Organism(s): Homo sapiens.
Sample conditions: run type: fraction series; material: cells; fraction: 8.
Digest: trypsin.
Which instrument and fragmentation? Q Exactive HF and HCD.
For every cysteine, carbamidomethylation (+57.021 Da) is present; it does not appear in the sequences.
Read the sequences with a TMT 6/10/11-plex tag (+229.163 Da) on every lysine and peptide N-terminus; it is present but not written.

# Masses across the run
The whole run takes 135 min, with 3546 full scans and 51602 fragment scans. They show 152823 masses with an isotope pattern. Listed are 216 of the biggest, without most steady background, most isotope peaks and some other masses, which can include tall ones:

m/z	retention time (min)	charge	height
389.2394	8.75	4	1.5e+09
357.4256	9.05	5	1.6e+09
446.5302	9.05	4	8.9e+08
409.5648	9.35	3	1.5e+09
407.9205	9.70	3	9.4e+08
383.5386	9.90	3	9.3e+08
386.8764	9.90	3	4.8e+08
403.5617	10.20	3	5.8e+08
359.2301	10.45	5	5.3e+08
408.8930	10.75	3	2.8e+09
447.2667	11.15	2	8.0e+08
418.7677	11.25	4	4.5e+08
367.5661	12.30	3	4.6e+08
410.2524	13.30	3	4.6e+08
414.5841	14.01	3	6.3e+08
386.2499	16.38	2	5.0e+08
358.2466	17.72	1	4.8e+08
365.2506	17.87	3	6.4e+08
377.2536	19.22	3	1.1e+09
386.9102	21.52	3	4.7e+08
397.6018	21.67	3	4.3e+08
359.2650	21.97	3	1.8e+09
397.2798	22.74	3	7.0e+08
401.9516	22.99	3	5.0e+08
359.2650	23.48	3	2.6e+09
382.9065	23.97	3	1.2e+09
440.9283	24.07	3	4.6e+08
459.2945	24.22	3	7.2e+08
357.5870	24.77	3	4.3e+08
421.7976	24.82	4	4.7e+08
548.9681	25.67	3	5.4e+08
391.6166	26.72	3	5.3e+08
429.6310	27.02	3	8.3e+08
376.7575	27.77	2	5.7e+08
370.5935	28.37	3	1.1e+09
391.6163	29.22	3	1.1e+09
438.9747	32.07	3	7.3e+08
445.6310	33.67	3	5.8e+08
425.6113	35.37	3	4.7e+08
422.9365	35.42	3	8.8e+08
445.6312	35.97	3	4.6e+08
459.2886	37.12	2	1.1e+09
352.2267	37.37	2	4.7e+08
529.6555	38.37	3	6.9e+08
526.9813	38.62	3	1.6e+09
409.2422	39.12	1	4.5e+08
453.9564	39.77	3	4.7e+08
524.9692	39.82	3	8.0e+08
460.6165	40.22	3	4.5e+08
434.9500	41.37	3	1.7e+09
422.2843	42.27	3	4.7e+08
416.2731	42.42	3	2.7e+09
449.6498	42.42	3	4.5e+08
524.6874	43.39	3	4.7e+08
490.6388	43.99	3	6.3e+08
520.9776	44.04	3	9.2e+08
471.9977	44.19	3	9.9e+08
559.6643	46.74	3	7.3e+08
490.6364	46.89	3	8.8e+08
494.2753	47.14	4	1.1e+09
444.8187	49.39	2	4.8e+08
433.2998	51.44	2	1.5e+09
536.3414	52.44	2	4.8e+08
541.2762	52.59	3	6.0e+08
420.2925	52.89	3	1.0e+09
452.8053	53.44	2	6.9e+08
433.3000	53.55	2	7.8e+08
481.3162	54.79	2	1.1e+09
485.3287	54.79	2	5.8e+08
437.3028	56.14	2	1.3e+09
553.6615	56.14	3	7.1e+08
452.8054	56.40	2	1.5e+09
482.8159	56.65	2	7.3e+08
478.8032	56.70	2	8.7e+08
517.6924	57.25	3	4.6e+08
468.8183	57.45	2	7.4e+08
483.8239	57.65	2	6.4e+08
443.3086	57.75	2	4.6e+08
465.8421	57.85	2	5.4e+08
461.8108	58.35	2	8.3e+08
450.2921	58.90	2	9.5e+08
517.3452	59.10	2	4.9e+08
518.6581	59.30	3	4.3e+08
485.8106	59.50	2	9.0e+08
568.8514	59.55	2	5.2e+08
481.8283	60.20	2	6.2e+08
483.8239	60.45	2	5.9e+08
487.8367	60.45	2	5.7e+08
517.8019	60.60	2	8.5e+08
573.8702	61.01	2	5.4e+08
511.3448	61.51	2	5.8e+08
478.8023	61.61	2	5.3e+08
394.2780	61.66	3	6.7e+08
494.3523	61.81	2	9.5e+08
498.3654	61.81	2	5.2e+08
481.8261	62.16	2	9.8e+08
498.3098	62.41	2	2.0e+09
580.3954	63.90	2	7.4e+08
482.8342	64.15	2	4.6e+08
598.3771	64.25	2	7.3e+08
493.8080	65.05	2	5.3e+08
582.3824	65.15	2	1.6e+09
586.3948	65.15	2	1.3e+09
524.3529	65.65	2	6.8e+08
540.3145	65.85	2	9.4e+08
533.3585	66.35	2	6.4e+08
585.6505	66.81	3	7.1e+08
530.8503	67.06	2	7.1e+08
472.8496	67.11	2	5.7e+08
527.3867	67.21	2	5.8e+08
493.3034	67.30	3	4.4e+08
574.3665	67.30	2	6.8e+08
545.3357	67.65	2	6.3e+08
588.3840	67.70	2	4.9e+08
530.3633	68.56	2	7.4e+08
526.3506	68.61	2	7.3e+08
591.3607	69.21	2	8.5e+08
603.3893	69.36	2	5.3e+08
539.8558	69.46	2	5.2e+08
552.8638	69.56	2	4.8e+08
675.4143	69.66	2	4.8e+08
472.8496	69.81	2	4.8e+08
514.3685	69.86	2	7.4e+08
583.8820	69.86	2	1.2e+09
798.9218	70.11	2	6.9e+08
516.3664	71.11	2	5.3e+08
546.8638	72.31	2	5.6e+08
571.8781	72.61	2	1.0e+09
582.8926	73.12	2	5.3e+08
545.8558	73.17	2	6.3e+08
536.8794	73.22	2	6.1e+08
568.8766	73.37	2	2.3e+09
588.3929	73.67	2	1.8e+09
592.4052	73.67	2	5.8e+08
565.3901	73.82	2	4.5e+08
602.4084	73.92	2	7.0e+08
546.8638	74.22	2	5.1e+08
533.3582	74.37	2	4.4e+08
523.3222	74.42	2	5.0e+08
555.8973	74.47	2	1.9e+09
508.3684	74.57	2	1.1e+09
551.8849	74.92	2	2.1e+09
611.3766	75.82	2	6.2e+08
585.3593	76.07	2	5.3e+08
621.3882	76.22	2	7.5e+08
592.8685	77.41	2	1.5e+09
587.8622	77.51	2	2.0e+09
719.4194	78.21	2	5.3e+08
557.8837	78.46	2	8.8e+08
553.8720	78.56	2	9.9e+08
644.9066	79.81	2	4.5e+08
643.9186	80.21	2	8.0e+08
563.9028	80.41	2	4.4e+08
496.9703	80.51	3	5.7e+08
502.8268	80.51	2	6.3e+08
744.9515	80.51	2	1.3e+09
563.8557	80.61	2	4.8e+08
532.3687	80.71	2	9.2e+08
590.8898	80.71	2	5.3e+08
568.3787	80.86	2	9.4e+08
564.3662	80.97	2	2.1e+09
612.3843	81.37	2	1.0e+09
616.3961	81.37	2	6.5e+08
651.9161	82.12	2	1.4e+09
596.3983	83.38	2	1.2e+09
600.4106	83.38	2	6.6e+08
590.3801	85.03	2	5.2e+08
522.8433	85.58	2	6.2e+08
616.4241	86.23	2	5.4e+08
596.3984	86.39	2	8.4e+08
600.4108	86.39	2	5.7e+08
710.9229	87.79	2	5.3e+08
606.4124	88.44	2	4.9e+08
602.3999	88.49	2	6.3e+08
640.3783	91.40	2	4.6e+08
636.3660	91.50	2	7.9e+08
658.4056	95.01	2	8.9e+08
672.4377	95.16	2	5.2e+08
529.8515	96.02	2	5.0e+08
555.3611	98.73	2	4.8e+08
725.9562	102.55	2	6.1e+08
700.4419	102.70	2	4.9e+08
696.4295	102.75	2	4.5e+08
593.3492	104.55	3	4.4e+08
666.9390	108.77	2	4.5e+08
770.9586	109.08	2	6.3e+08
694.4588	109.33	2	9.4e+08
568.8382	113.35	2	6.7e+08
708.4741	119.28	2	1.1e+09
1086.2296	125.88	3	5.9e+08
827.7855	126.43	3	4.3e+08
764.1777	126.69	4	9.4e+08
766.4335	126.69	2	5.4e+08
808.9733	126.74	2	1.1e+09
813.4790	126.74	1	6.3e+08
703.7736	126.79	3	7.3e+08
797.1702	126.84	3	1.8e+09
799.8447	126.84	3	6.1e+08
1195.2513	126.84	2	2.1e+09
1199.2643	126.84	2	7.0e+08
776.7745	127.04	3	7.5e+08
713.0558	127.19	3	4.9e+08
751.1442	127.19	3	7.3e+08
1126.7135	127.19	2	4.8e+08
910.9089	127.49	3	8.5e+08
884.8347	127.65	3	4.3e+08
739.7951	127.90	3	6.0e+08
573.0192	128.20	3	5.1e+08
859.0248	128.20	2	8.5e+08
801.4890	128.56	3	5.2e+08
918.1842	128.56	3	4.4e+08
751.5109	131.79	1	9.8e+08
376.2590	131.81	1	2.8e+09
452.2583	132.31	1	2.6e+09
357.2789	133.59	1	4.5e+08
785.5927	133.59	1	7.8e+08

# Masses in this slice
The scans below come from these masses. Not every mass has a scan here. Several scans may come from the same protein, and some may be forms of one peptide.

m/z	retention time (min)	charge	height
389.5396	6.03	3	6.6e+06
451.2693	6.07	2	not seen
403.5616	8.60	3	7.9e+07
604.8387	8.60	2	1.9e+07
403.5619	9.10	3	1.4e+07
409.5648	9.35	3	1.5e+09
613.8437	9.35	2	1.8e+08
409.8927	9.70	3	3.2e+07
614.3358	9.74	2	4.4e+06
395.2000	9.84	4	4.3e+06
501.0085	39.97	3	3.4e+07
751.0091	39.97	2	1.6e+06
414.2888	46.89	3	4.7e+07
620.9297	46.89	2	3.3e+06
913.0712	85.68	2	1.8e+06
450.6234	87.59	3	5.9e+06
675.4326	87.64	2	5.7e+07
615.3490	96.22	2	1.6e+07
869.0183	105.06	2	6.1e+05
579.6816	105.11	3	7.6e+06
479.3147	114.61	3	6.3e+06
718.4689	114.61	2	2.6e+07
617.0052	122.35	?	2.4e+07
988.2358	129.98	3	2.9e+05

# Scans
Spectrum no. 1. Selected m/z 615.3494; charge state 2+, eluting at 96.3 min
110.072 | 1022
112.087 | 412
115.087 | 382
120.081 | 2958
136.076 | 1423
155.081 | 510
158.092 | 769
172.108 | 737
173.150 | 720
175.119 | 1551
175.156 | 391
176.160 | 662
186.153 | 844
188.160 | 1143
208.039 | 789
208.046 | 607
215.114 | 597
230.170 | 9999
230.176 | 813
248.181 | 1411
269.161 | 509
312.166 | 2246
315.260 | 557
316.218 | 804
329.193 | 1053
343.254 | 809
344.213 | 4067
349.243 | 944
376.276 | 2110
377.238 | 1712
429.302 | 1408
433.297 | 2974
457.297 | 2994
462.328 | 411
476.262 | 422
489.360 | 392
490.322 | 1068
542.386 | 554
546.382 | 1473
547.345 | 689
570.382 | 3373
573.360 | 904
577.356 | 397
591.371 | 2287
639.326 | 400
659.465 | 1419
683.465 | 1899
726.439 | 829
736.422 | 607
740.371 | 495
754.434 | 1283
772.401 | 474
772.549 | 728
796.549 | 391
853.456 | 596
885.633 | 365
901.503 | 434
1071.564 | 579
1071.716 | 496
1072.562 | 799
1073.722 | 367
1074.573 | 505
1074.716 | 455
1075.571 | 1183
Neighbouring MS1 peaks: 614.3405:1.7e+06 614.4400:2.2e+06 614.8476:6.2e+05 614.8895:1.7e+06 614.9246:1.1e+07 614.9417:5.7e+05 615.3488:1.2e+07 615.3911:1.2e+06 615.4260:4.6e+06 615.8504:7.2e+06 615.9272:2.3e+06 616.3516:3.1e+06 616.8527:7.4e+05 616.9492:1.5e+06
Match: FLTYFPGR (0.99)
Explained peaks: y1 +R = 175.119, y3 +PG = 329.193, y4 +F = 476.262, y5 +Y = 639.326, y6 +T = 740.371, y7 +L = 853.456, b1 +F = 377.238, b2 +L = 490.322, b3 +T = 591.371, b4 +Y = 754.434, b5 +F = 901.503, y1-NH3 = 158.092, y2-NH3 = 215.114, y3-NH3 = 312.166, b3-H2O = 573.360, b4-H2O = 736.422, a1 = 349.243, a2 = 462.328, a4 = 726.439, R-NH3 immonium = 112.087, F immonium = 120.081, Y immonium = 136.076, cleaved tag = 230.170

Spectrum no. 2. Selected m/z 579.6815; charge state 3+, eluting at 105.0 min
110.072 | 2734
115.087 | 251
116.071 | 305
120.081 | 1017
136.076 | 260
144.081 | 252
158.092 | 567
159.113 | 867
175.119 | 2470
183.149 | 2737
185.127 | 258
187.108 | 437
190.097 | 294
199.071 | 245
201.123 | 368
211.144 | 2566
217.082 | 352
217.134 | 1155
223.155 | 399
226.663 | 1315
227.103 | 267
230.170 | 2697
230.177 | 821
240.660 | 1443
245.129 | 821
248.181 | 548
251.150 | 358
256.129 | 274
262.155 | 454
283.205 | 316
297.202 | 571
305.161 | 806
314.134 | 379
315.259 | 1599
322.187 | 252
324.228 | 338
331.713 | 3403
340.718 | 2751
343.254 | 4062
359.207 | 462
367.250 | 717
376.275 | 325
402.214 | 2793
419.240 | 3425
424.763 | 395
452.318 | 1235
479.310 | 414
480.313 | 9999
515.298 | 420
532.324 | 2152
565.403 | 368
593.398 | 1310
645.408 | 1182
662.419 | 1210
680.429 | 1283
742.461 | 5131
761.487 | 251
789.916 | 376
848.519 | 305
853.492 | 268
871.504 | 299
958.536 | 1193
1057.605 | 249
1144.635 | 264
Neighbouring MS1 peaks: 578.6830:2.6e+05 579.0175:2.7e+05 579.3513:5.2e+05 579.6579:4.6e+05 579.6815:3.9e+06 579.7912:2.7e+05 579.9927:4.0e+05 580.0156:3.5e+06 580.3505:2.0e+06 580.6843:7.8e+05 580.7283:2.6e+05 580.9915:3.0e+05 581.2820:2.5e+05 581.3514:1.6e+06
Match: IHISVSEPIIPFR (0.99)
Explained peaks: y1 +R = 175.119, y2 +F = 322.187, y3 +P = 419.240, y4 +I = 532.324, y5 +I = 645.408, y6 +P = 742.461, y7 +E = 871.504, y8 +S = 958.536, y9 +V = 1057.605, y10 +S = 1144.635, b1 +I = 343.254, b2 +H = 480.313, b2(2+) = 240.660, b3 +I = 593.398, b3(2+) = 297.202, b4 +S = 680.429, b4(2+) = 340.718, y1-NH3 = 158.092, y2-NH3 = 305.161, y3-NH3 = 402.214, y4-NH3 = 515.298, y7-H2O = 853.492, b4-H2O = 662.419, b4-H2O(2+) = 331.713, b5-H2O = 761.487, b6-H2O = 848.519, b6-H2O(2+) = 424.763, a1 = 315.259, a2 = 452.318, a3 = 565.403, internal-SV-CO = 159.113, internal-PI-CO = 183.149, internal-SV = 187.108, internal-SE-H2O = 199.071, internal-IS = 201.123, internal-PI = 211.144, internal-SE = 217.082, internal-PF-CO = 217.134, internal-HI-CO = 223.155, internal-EP = 227.103, internal-PF = 245.129, internal-HI = 251.150, internal-SEP = 314.134, internal-PII = 324.228, H immonium = 110.072, F immonium = 120.081, cleaved tag = 230.170

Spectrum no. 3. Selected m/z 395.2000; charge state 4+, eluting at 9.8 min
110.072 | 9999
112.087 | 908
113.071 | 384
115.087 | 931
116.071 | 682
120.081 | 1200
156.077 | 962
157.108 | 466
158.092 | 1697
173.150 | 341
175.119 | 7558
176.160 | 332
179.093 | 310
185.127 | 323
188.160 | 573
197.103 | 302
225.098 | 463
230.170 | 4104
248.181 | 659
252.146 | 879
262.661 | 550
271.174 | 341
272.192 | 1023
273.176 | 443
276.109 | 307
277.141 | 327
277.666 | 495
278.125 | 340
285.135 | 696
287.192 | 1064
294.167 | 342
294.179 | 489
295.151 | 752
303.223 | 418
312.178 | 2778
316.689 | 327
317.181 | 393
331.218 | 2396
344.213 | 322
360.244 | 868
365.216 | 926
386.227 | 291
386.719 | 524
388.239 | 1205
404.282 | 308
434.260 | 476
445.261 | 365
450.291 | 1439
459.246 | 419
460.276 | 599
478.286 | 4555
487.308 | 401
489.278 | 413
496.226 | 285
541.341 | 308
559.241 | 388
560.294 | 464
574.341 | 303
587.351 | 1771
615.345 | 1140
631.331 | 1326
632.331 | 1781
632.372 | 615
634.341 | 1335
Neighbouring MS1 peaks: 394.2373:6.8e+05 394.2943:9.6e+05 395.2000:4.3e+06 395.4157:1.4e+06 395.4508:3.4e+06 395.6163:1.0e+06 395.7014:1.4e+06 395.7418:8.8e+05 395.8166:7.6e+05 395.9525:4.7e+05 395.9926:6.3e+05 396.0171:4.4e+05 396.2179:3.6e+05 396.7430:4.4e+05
Match: GTVSFHSHS[-18.0106]DHR (0.55); else GTVSFHS[-18.0106]HSDHR (0.20); else GTVSFHSHSD[-18.0106]HR (0.05)
Explained peaks for the first candidate: y1 +R = 175.119, y2 +H = 312.178, y4 +S[-18.0106]D = 496.226, b1 +G = 287.192, b2 +T = 388.239, b3 +V = 487.308, b4 +S = 574.341, y1-H2O = 157.108, y1-NH3 = 158.092, y2-H2O = 294.167, y2-NH3 = 295.151, a2 = 360.244, internal-HS-CO = 197.103, internal-HS = 225.098, internal-FH = 285.135, H immonium = 110.072, R-NH3 immonium = 112.087, F immonium = 120.081, cleaved tag = 230.170

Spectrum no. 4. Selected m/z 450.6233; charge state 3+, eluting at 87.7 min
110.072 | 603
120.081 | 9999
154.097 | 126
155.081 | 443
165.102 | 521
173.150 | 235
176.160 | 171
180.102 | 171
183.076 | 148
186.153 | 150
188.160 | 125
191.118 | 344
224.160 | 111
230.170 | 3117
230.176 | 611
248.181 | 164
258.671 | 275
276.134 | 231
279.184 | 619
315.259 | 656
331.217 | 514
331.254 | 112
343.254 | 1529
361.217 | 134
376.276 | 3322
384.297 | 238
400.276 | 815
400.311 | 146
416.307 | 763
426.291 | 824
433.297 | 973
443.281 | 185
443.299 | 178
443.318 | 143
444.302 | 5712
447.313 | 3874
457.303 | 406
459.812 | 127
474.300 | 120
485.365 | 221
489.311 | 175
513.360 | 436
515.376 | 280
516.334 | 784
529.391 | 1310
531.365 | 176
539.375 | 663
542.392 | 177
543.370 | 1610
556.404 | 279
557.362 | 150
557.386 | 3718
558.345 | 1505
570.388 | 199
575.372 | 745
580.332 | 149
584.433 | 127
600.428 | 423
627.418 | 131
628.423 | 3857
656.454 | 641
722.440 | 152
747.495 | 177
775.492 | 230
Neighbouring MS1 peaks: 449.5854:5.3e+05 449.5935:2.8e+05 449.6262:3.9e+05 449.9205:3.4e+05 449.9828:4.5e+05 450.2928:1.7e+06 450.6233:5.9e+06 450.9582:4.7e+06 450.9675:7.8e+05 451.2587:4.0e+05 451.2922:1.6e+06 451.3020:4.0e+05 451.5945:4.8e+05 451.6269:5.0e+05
Match: LTIAFQAK (0.99)
Explained peaks: y1 +K = 376.276, y2 +A = 447.313, y2(2+) = 224.160, y3 +Q = 575.372, y4 +F = 722.440, b1 +L = 343.254, b2 +T = 444.302, b3 +I = 557.386, b4 +A = 628.423, b5 +F = 775.492, y3-H2O = 557.362, y3-NH3 = 558.345, b2-H2O = 426.291, b3-H2O = 539.375, a1 = 315.259, a2 = 416.307, a3 = 529.391, a4 = 600.428, a5 = 747.495, internal-FQ = 276.134, F immonium = 120.081, cleaved tag = 230.170

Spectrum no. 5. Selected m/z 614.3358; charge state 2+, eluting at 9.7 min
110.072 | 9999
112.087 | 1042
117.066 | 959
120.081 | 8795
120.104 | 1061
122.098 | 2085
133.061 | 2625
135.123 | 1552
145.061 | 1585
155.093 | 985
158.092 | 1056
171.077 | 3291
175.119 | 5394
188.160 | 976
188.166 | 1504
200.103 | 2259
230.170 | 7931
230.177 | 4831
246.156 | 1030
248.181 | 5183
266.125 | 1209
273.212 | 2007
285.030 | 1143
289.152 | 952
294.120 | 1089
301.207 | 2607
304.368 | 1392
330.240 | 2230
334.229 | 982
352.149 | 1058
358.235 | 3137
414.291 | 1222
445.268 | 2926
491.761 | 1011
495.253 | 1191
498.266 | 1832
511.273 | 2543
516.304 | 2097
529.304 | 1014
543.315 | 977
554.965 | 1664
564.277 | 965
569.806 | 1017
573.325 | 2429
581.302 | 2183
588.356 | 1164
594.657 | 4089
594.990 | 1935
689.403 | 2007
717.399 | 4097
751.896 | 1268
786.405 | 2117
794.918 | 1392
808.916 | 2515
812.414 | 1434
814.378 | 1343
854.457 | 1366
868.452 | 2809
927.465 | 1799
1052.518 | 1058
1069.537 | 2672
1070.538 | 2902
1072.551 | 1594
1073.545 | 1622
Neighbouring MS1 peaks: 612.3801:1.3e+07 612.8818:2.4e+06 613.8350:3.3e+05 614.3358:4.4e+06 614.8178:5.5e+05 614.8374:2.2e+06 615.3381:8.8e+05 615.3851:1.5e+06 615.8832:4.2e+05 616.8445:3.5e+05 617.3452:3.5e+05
Match: ALSSQ[+0.9840]HQAR (0.99)
Explained peaks: y1 +R = 175.119, y2 +A = 246.156, y4 +HQ = 511.273, y7 +SSQ[+0.9840] = 814.378, y8 +L = 927.465, b1 +A = 301.207, b2 +L = 414.291, b4 +SS = 588.356, b5 +Q[+0.9840] = 717.399, b6 +H = 854.457, b7(2+) +Q = 491.761, y1-NH3 = 158.092, a1 = 273.212, a5 = 689.403, H immonium = 110.072, R-NH3 immonium = 112.087, cleaved tag = 230.170

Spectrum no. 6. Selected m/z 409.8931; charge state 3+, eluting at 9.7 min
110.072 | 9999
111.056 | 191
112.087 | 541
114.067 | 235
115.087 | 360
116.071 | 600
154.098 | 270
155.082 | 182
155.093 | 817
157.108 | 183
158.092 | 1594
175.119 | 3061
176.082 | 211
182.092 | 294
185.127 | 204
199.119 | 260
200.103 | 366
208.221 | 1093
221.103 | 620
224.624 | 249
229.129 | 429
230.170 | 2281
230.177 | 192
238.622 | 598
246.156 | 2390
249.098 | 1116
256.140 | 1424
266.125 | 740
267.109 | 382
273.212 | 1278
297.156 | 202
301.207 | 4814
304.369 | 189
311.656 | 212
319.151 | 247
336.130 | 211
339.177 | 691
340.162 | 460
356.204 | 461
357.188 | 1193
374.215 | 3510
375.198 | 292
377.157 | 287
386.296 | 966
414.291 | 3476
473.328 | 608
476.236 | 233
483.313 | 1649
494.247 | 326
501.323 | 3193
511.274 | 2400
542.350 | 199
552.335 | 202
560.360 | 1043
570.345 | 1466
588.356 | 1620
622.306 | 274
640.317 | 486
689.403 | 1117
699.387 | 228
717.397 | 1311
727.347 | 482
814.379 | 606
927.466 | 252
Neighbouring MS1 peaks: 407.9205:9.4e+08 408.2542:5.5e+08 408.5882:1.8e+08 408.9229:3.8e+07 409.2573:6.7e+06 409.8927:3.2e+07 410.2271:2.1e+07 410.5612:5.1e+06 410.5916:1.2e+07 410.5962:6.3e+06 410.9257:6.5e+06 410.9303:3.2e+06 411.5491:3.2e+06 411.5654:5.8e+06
Same neutral mass as scan 5, in a different charge state and at about the same time. The peaks in common include scan 5's b2, b4, b5, y1, y2, y4, y7 and y8.
Match: ALSSQ[+0.9840]HQAR (0.99)
Explained peaks: y1 +R = 175.119, y2 +A = 246.156, y3 +Q = 374.215, y4 +H = 511.274, y4(2+) = 256.140, y5 +Q[+0.9840] = 640.317, y6 +S = 727.347, y7 +S = 814.379, y8 +L = 927.466, b1 +A = 301.207, b2 +L = 414.291, b3 +S = 501.323, b4 +S = 588.356, b5 +Q[+0.9840] = 717.397, y1-H2O = 157.108, y1-NH3 = 158.092, y2-NH3 = 229.129, y3-H2O = 356.204, y3-NH3 = 357.188, y4-NH3 = 494.247, b3-H2O = 483.313, b4-H2O = 570.345, b5-H2O = 699.387, a1 = 273.212, a2 = 386.296, a3 = 473.328, a4 = 560.360, a5 = 689.403, internal-QA = 200.103, internal-HQ = 266.125, internal-Q[+0.9840]H = 267.109, H immonium = 110.072, R-NH3 immonium = 112.087, cleaved tag = 230.170

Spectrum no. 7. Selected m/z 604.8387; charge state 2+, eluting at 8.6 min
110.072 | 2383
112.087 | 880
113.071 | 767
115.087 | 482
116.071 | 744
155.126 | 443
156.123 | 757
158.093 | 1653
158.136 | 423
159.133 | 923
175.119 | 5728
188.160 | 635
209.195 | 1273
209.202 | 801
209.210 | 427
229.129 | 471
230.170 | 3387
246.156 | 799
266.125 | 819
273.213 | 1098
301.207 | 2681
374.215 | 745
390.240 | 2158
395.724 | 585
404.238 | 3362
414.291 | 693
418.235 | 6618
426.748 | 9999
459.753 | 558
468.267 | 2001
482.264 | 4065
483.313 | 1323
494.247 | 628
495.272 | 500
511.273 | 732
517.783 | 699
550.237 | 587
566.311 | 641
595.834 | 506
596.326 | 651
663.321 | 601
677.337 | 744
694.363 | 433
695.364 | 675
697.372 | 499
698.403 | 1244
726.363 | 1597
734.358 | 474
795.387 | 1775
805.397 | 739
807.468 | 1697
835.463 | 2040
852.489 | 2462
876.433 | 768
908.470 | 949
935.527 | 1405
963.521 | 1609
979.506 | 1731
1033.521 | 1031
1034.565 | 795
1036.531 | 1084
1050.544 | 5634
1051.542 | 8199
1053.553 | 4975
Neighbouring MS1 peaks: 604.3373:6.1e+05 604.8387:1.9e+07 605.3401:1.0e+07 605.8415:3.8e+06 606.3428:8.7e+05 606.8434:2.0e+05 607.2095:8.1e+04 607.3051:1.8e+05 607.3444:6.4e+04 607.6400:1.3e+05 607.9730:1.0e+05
Against scan 5, the neutral mass is about 18.99 Da lighter. Shared peaks include that scan's b1, b2, y1, y2 and y4. Moved by the same mass, divided by the ion's charge: scan 5's b5 to 698.403, b6 to 835.463, b7(2+) to 482.264, y7 to 795.387, y8 to 908.470.
Match: ALS[-18.0106]SQHQAR (0.90)
Explained peaks: y1 +R = 175.119, y2 +A = 246.156, y3 +Q = 374.215, y4 +H = 511.273, y6 +SQ = 726.363, y7 +S[-18.0106] = 795.387, y8 +L = 908.470, b1 +A = 301.207, b2 +L = 414.291, b3 +S[-18.0106] = 483.313, b5 +SQ = 698.403, b6 +H = 835.463, b6(2+) = 418.235, b7 +Q = 963.521, b7(2+) = 482.264, b8 +A = 1034.565, b8(2+) = 517.783, y1-NH3 = 158.093, y2-NH3 = 229.129, y4-NH3 = 494.247, a1 = 273.213, a6 = 807.468, a7 = 935.527, p-H2O(2+) = 595.834, p-NH3(2+) = 596.326, H immonium = 110.072, R-NH3 immonium = 112.087, cleaved tag = 230.170

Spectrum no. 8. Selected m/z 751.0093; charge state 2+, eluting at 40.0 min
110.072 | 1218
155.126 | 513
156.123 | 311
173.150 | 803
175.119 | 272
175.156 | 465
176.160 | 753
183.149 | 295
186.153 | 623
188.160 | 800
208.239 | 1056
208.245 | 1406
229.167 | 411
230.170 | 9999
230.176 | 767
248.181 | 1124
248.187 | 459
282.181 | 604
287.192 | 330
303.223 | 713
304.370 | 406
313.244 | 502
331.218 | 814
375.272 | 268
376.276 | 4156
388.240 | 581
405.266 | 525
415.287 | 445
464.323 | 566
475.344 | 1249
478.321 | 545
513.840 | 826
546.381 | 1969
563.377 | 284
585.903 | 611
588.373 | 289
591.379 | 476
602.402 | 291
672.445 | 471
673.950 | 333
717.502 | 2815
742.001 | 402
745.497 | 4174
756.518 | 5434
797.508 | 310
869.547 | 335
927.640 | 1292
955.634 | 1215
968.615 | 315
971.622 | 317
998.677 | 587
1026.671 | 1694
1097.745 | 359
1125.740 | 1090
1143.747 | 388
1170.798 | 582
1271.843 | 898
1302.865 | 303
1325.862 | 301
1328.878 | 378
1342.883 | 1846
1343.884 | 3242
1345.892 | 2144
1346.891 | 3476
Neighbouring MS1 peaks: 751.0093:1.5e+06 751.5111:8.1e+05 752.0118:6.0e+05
Match: TGKPIAVK (0.99)
Explained peaks: y1 +K = 376.276, y2 +V = 475.344, y3 +A = 546.381, y5 +PI = 756.518, y7 +GK = 1170.798, y7(2+) = 585.903, b1 +T = 331.218, b2 +G = 388.240, b3 +K = 745.497, b5 +PI = 955.634, b5(2+) = 478.321, b6 +A = 1026.671, b6(2+) = 513.840, b7 +V = 1125.740, b7(2+) = 563.377, a1 = 303.223, a3 = 717.502, a5 = 927.640, a6 = 998.677, a7 = 1097.745, p-H2O(2+) = 742.001, internal-PIA = 282.181, internal-GK = 415.287, cleaved tag = 230.170

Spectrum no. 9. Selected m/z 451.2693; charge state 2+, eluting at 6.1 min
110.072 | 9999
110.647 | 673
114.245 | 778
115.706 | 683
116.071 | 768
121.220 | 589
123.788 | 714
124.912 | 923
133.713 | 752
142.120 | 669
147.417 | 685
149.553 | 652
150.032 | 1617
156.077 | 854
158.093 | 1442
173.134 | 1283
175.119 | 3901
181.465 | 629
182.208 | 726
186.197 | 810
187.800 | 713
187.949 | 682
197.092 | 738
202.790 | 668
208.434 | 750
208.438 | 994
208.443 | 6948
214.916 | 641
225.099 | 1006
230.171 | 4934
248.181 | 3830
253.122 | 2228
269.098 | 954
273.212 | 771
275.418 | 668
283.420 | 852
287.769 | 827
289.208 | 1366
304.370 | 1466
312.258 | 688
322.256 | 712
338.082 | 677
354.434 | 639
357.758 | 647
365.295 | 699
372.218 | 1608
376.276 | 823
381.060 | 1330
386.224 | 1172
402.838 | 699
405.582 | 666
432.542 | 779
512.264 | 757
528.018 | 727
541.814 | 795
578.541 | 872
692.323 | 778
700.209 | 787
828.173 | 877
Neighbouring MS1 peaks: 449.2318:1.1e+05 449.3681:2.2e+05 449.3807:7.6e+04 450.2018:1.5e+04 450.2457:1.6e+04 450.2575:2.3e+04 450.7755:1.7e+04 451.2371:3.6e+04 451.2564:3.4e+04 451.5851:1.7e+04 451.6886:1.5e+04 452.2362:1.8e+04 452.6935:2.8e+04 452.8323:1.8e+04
Match: unknown

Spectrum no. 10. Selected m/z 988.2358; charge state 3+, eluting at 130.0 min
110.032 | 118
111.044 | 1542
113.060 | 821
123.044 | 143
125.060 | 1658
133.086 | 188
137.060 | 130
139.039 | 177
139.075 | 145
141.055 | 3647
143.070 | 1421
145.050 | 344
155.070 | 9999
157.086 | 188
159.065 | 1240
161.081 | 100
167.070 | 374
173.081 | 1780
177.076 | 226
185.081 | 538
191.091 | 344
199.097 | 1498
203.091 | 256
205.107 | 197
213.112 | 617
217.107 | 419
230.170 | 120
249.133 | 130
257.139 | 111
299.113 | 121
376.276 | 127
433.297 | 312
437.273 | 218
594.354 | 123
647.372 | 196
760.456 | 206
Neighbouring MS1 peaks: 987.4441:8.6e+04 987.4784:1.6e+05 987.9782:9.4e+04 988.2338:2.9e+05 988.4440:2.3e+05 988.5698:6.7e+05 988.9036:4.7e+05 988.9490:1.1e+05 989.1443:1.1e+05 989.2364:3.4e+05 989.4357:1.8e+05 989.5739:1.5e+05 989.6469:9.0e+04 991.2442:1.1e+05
Match: AAFQIISQVISEATEQVLATTVGK (0.60)
Explained peaks: y1 +K = 376.276, y2 +G = 433.297, b4 = 647.372, b5 +I = 760.456, cleaved tag = 230.170

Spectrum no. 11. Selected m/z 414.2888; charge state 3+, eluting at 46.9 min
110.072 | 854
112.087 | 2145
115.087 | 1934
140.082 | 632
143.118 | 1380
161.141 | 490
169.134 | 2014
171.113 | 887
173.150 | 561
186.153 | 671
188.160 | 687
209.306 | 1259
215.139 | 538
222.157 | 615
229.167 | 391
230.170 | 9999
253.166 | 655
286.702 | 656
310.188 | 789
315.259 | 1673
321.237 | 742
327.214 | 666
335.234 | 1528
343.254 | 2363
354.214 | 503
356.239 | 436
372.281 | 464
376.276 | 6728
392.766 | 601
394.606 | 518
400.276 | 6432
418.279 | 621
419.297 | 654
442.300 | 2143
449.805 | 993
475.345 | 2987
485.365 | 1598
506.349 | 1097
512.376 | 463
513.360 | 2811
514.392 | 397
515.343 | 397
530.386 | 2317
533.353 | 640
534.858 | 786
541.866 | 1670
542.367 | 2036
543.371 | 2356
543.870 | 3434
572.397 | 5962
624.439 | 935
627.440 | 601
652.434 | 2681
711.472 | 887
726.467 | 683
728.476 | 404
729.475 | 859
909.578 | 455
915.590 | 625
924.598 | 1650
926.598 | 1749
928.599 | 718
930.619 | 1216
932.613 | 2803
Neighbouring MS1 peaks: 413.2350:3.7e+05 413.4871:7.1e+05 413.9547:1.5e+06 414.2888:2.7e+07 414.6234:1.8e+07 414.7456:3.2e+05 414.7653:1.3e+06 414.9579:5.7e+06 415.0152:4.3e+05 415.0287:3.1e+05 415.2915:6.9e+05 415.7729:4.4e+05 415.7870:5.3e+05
Match: LGLRPVK (0.99)
Explained peaks: y1 +K = 376.276, y2 +V = 475.345, y3 +P = 572.397, y3(2+) = 286.702, y6(2+) +GLR = 449.805, b1 +L = 343.254, b2 +G = 400.276, b3 +L = 513.360, b4(2+) +R = 335.234, y4-NH3 = 711.472, y4-NH3(2+) = 356.239, b4-NH3 = 652.434, a1 = 315.259, a2 = 372.281, a3 = 485.365, internal-GLR = 327.214, R-NH3 immonium = 112.087, cleaved tag = 230.170

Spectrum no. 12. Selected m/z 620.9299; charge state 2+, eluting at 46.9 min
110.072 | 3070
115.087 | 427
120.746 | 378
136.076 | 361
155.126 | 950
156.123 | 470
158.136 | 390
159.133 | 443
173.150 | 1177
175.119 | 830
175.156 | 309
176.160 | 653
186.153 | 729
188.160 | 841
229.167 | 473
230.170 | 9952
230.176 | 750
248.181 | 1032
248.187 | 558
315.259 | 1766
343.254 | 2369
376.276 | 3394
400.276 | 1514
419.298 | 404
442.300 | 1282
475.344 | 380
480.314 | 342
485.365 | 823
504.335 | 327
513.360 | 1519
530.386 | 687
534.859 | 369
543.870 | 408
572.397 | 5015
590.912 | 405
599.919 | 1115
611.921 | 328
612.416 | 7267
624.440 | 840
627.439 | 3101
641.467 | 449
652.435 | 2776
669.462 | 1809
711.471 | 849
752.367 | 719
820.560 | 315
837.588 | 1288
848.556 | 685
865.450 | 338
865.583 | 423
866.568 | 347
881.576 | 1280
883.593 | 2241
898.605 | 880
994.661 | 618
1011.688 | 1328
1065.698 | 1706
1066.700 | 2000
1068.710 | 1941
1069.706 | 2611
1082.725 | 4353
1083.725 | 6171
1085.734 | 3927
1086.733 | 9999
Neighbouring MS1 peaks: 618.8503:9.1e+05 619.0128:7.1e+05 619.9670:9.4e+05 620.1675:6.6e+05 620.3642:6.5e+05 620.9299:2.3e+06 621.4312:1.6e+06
The same neutral mass as scan 11, at another charge and at about the same time. Shared peaks include that scan's b1, b2, b3, y1, y2 and y3.
Match: LGLRPVK (0.99)
Explained peaks: y1 +K = 376.276, y2 +V = 475.344, y3 +P = 572.397, y6 +GLR = 898.605, b1 +L = 343.254, b2 +G = 400.276, b3 +L = 513.360, b4 +R = 669.462, b6 +PV = 865.583, y4-NH3 = 711.471, y6-NH3 = 881.576, b4-NH3 = 652.435, b6-NH3 = 848.556, a1 = 315.259, a3 = 485.365, a4 = 641.467, a6 = 837.588, p-H2O(2+) = 611.921, p-NH3(2+) = 612.416, cleaved tag = 230.170

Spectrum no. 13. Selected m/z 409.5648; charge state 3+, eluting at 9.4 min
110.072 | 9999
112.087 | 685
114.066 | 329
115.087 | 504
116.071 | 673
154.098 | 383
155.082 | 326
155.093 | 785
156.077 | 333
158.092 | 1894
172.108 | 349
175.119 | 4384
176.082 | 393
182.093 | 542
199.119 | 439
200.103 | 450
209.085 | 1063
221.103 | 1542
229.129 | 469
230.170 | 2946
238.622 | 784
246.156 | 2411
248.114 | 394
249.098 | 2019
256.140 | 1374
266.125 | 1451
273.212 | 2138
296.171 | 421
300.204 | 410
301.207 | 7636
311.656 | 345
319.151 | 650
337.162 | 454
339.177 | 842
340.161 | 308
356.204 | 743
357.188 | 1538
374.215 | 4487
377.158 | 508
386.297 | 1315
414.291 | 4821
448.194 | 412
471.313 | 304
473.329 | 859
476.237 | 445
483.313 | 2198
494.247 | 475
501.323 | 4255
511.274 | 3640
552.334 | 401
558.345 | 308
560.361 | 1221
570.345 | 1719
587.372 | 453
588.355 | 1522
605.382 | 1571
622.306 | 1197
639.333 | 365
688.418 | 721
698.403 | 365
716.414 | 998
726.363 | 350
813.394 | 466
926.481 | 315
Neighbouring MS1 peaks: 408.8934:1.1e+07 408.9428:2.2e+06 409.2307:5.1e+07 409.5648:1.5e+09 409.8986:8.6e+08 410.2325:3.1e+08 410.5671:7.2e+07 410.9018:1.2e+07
Against scan 5, the neutral mass is about 0.98 Da lighter. Shared peaks include that scan's b1, b2, b4, y1, y2 and y4. Moved by the same mass: that scan's b5 to 716.414, y7 to 813.394, y8 to 926.481.
Match: ALSSQHQAR (0.99)
Explained peaks: y1 +R = 175.119, y2 +A = 246.156, y3 +Q = 374.215, y4 +H = 511.274, y4(2+) = 256.140, y5 +Q = 639.333, y6 +S = 726.363, y7 +S = 813.394, y8 +L = 926.481, b1 +A = 301.207, b2 +L = 414.291, b3 +S = 501.323, b4 +S = 588.355, b5 +Q = 716.414, y1-NH3 = 158.092, y2-NH3 = 229.129, y3-H2O = 356.204, y3-NH3 = 357.188, y4-NH3 = 494.247, y5-NH3 = 622.306, y5-NH3(2+) = 311.656, b3-H2O = 483.313, b4-H2O = 570.345, b5-H2O = 698.403, a1 = 273.212, a2 = 386.297, a3 = 473.329, a4 = 560.361, a5 = 688.418, internal-QA-CO = 172.108, internal-QA = 200.103, internal-QH = 266.125, internal-HQA = 337.162, H immonium = 110.072, R-NH3 immonium = 112.087, cleaved tag = 230.170

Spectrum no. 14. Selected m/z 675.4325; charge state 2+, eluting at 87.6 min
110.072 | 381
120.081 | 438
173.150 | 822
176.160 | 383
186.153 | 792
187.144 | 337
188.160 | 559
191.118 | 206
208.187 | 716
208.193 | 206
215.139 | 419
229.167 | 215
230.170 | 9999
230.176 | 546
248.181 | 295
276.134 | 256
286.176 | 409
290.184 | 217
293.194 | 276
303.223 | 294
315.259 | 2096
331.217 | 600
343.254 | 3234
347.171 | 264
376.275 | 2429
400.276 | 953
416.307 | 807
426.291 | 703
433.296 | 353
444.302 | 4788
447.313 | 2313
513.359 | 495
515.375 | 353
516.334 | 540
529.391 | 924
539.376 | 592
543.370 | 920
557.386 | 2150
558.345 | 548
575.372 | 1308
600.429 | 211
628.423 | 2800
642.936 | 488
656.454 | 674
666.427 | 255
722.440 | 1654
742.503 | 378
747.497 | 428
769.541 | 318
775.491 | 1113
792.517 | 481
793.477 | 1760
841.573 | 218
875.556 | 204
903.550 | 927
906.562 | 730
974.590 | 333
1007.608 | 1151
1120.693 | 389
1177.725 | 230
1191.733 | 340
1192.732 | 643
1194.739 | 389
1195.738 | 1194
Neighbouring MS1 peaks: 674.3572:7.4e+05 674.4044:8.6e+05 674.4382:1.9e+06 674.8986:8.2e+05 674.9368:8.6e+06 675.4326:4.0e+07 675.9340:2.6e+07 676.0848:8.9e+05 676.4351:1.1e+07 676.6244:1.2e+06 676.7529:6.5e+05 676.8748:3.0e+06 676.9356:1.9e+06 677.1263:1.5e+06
The same neutral mass as scan 4, at another charge and at about the same time. Shared peaks include scan 4's b2, b3, b4, b5, y1, y2, y3 and y4.
Match: LTIAFQAK (0.99)
Explained peaks: y1 +K = 376.275, y2 +A = 447.313, y3 +Q = 575.372, y4 +F = 722.440, y5 +A = 793.477, y6 +I = 906.562, y7 +T = 1007.608, b1 +L = 343.254, b2 +T = 444.302, b3 +I = 557.386, b4 +A = 628.423, b5 +F = 775.491, b6 +Q = 903.550, b7 +A = 974.590, y3-NH3 = 558.345, b2-H2O = 426.291, b3-H2O = 539.376, a1 = 315.259, a2 = 416.307, a3 = 529.391, a4 = 600.429, a5 = 747.497, a6 = 875.556, p-H2O(2+) = 666.427, internal-TI-CO = 187.144, internal-TI = 215.139, internal-FQ = 276.134, internal-TIA = 286.176, internal-AFQ = 347.171, F immonium = 120.081, cleaved tag = 230.170

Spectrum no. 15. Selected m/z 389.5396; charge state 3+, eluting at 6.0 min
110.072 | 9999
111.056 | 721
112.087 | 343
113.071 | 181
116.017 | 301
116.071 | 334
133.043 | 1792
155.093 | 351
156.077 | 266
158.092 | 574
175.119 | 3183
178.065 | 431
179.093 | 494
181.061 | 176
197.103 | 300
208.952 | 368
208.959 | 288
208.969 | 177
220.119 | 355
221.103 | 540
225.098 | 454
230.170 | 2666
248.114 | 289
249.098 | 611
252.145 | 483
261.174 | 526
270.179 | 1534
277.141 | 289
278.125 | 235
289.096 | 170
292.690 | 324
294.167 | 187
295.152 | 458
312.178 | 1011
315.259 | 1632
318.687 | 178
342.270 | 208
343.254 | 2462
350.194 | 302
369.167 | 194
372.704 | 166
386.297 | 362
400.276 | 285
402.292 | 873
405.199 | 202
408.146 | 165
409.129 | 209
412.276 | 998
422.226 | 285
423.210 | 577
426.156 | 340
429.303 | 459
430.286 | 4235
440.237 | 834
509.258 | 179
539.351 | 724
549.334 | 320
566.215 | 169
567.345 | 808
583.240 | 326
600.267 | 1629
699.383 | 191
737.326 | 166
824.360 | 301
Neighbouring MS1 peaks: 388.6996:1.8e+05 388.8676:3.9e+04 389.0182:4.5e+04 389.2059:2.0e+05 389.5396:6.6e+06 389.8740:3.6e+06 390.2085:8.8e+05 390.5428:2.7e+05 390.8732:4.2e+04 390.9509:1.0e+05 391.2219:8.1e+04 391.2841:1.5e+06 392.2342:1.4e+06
Match: ISHCQHR (0.99)
Explained peaks: y1 +R = 175.119, y2 +H = 312.178, y3 +Q = 440.237, y4 +C = 600.267, y5 +H = 737.326, y5(2+) = 369.167, y6 +S = 824.360, b1 +I = 343.254, b2 +S = 430.286, b3 +H = 567.345, y1-NH3 = 158.092, y2-H2O = 294.167, y2-NH3 = 295.152, y3-H2O = 422.226, y3-NH3 = 423.210, y4-NH3 = 583.240, b2-H2O = 412.276, b3-H2O = 549.334, a1 = 315.259, a2 = 402.292, a3 = 539.351, internal-SH-CO = 197.103, internal-SH = 225.098, internal-CQ = 289.096, internal-HCQ = 426.156, H immonium = 110.072, R-NH3 immonium = 112.087, C(cam) immonium = 133.043, cleaved tag = 230.170

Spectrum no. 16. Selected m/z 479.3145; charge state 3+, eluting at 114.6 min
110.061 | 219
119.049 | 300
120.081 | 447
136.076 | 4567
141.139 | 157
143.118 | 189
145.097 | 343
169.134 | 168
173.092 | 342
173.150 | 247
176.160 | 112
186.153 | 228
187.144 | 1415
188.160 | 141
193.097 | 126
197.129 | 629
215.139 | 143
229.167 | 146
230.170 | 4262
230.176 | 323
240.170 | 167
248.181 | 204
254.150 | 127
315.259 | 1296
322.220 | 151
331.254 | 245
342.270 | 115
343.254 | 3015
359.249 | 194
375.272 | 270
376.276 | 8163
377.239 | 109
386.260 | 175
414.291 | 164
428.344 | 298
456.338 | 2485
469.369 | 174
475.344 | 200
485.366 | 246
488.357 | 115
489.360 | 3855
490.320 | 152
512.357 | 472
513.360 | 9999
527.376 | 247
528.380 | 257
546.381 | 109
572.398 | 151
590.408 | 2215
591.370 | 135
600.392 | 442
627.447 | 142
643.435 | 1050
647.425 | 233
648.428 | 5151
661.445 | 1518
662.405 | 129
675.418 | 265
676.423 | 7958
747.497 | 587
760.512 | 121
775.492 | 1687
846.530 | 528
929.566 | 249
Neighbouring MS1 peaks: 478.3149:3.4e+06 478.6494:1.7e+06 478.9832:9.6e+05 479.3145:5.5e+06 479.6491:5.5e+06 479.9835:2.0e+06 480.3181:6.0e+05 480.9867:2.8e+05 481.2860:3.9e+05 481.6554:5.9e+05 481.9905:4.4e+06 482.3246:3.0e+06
Match: LLGYVATLK (0.99)
Explained peaks: y1 +K = 376.276, y2 +L = 489.360, y3 +T = 590.408, y4 +A = 661.445, y5 +V = 760.512, b1 +L = 343.254, b2 +L = 456.338, b3 +G = 513.360, b4 +Y = 676.423, b5 +V = 775.492, b6 +A = 846.530, y1-NH3 = 359.249, y3-H2O = 572.398, y4-H2O = 643.435, y4-H2O(2+) = 322.220, b7-H2O = 929.566, a1 = 315.259, a2 = 428.344, a3 = 485.366, a4 = 648.428, a5 = 747.497, internal-AT-CO = 145.097, internal-AT = 173.092, internal-TL-CO = 187.144, internal-TL-H2O = 197.129, internal-TL = 215.139, Y immonium = 136.076, cleaved tag = 230.170

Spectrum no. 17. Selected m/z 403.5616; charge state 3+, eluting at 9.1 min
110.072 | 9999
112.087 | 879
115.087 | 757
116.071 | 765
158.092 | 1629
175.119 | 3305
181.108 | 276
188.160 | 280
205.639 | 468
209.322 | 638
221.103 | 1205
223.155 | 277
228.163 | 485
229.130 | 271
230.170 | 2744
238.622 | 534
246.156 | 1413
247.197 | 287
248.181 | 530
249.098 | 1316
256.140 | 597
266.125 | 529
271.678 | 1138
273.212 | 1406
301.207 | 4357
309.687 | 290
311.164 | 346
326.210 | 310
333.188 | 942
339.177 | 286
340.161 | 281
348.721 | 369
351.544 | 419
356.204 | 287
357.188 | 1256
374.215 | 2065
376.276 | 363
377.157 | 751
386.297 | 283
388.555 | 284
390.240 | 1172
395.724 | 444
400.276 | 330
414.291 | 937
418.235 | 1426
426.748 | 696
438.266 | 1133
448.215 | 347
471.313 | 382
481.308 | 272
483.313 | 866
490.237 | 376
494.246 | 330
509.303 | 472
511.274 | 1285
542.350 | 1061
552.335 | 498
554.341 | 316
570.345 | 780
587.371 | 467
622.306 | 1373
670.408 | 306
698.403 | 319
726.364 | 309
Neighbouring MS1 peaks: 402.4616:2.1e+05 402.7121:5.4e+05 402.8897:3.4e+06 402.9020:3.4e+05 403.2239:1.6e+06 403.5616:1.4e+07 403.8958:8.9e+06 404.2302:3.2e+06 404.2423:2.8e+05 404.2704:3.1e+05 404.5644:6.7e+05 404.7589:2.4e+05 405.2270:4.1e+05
The same neutral mass as scan 7, at another charge. Shared peaks include scan 7's b3, b5, b6(2+), y1, y2, y3, y4 and y6.
Match: ALS[-18.0106]SQHQAR (0.85)
Explained peaks: y1 +R = 175.119, y2 +A = 246.156, y3 +Q = 374.215, y4 +H = 511.274, y4(2+) = 256.140, y6 +SQ = 726.364, b1 +A = 301.207, b2 +L = 414.291, b3 +S[-18.0106] = 483.313, b4 +S = 570.345, b5 +Q = 698.403, b6(2+) +H = 418.235, y1-NH3 = 158.092, y2-NH3 = 229.130, y3-H2O = 356.204, y3-NH3 = 357.188, y4-NH3 = 494.246, y5-NH3 = 622.306, b4-H2O = 552.335, a1 = 273.212, a2 = 386.297, a4 = 542.350, a5 = 670.408, internal-QH = 266.125, H immonium = 110.072, R-NH3 immonium = 112.087, cleaved tag = 230.170

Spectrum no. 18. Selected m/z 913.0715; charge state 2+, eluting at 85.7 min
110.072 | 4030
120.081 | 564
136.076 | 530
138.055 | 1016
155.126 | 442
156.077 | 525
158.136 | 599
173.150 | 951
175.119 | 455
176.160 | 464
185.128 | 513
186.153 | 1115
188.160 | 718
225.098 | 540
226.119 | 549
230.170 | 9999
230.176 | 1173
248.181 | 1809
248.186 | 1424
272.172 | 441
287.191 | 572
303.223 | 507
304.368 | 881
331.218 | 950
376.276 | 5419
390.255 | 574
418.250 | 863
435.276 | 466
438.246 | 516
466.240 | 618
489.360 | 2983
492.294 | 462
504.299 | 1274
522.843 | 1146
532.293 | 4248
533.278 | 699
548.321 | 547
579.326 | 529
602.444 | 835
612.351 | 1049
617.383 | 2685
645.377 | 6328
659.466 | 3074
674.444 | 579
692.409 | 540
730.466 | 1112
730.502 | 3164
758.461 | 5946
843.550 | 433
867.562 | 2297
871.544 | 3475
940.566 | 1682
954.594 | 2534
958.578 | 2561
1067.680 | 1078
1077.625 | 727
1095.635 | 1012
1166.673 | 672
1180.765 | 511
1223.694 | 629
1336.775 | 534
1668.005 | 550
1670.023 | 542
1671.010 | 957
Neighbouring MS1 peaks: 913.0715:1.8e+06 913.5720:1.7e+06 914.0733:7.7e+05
Match: TSNLLLSHAGILK (0.99)
Explained peaks: y1 +K = 376.276, y2 +L = 489.360, y3 +I = 602.444, y4 +G = 659.466, y5 +A = 730.502, y6 +H = 867.562, y7 +S = 954.594, y8 +L = 1067.680, y9 +L = 1180.765, b1 +T = 331.218, b2 +S = 418.250, b3 +N = 532.293, b4 +L = 645.377, b5 +L = 758.461, b6 +L = 871.544, b7 +S = 958.578, b8 +H = 1095.635, b8(2+) = 548.321, b9 +A = 1166.673, b10 +G = 1223.694, b10(2+) = 612.351, b11 +I = 1336.775, b7-H2O = 940.566, b8-H2O = 1077.625, a1 = 303.223, a2 = 390.255, a3 = 504.299, a4 = 617.383, a5 = 730.466, a6 = 843.550, internal-SH = 225.098, H immonium = 110.072, cleaved tag = 230.170

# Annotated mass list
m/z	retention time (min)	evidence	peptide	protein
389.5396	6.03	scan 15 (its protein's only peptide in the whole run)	ISHCQHR	GOLGA4 (rests on one peptide)
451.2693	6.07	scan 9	unknown	-
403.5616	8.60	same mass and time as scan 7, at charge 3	ALS[-18.0106]SQHQAR	HSPA5
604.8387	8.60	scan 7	ALS[-18.0106]SQHQAR	HSPA5
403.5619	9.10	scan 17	ALS[-18.0106]SQHQAR	HSPA5
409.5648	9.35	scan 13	ALSSQHQAR	HSPA5
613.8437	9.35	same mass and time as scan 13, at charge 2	ALSSQHQAR	HSPA5
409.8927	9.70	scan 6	ALSSQ[+0.9840]HQAR	HSPA5
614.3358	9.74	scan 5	ALSSQ[+0.9840]HQAR	HSPA5
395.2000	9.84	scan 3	GTVSFHSHS[-18.0106]DHR (site uncertain)	CSDE1
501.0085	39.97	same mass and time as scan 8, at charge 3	TGKPIAVK	CSDE1
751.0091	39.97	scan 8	TGKPIAVK	CSDE1
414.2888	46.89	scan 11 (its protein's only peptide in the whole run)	LGLRPVK	MRPL53 (rests on one peptide)
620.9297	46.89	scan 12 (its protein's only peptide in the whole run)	LGLRPVK	MRPL53 (rests on one peptide)
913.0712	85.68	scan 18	TSNLLLSHAGILK	CDK11A (or a close relative)
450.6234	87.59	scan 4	LTIAFQAK	CSDE1
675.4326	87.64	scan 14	LTIAFQAK	CSDE1
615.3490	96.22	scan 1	FLTYFPGR	CDK11A (or a close relative)
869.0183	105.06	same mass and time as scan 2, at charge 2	IHISVSEPIIPFR	EFL1
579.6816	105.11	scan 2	IHISVSEPIIPFR	EFL1
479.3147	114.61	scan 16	LLGYVATLK	CSDE1
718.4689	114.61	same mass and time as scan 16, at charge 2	LLGYVATLK	CSDE1
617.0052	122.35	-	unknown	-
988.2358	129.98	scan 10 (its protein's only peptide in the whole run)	AAFQIISQVISEATEQVLATTVGK (uncertain)	AKAP1, if the peptide is right (rests on one peptide)

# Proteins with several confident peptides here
- Scans 1 and 18: 2 peptides of Cyclin-dependent kinase 11A (CDK11A, Q9UQ88). These scans cover residues 553-565 and 691-698 of its 783 residues. Each could also come from a close relative.
- Scans 3, 4, 8, 14 and 16: 4 peptides of Cold shock domain-containing protein E1 (CSDE1, O75534). These scans cover residues 79-86, 416-427, 468-475 and 519-527 of its 798 residues.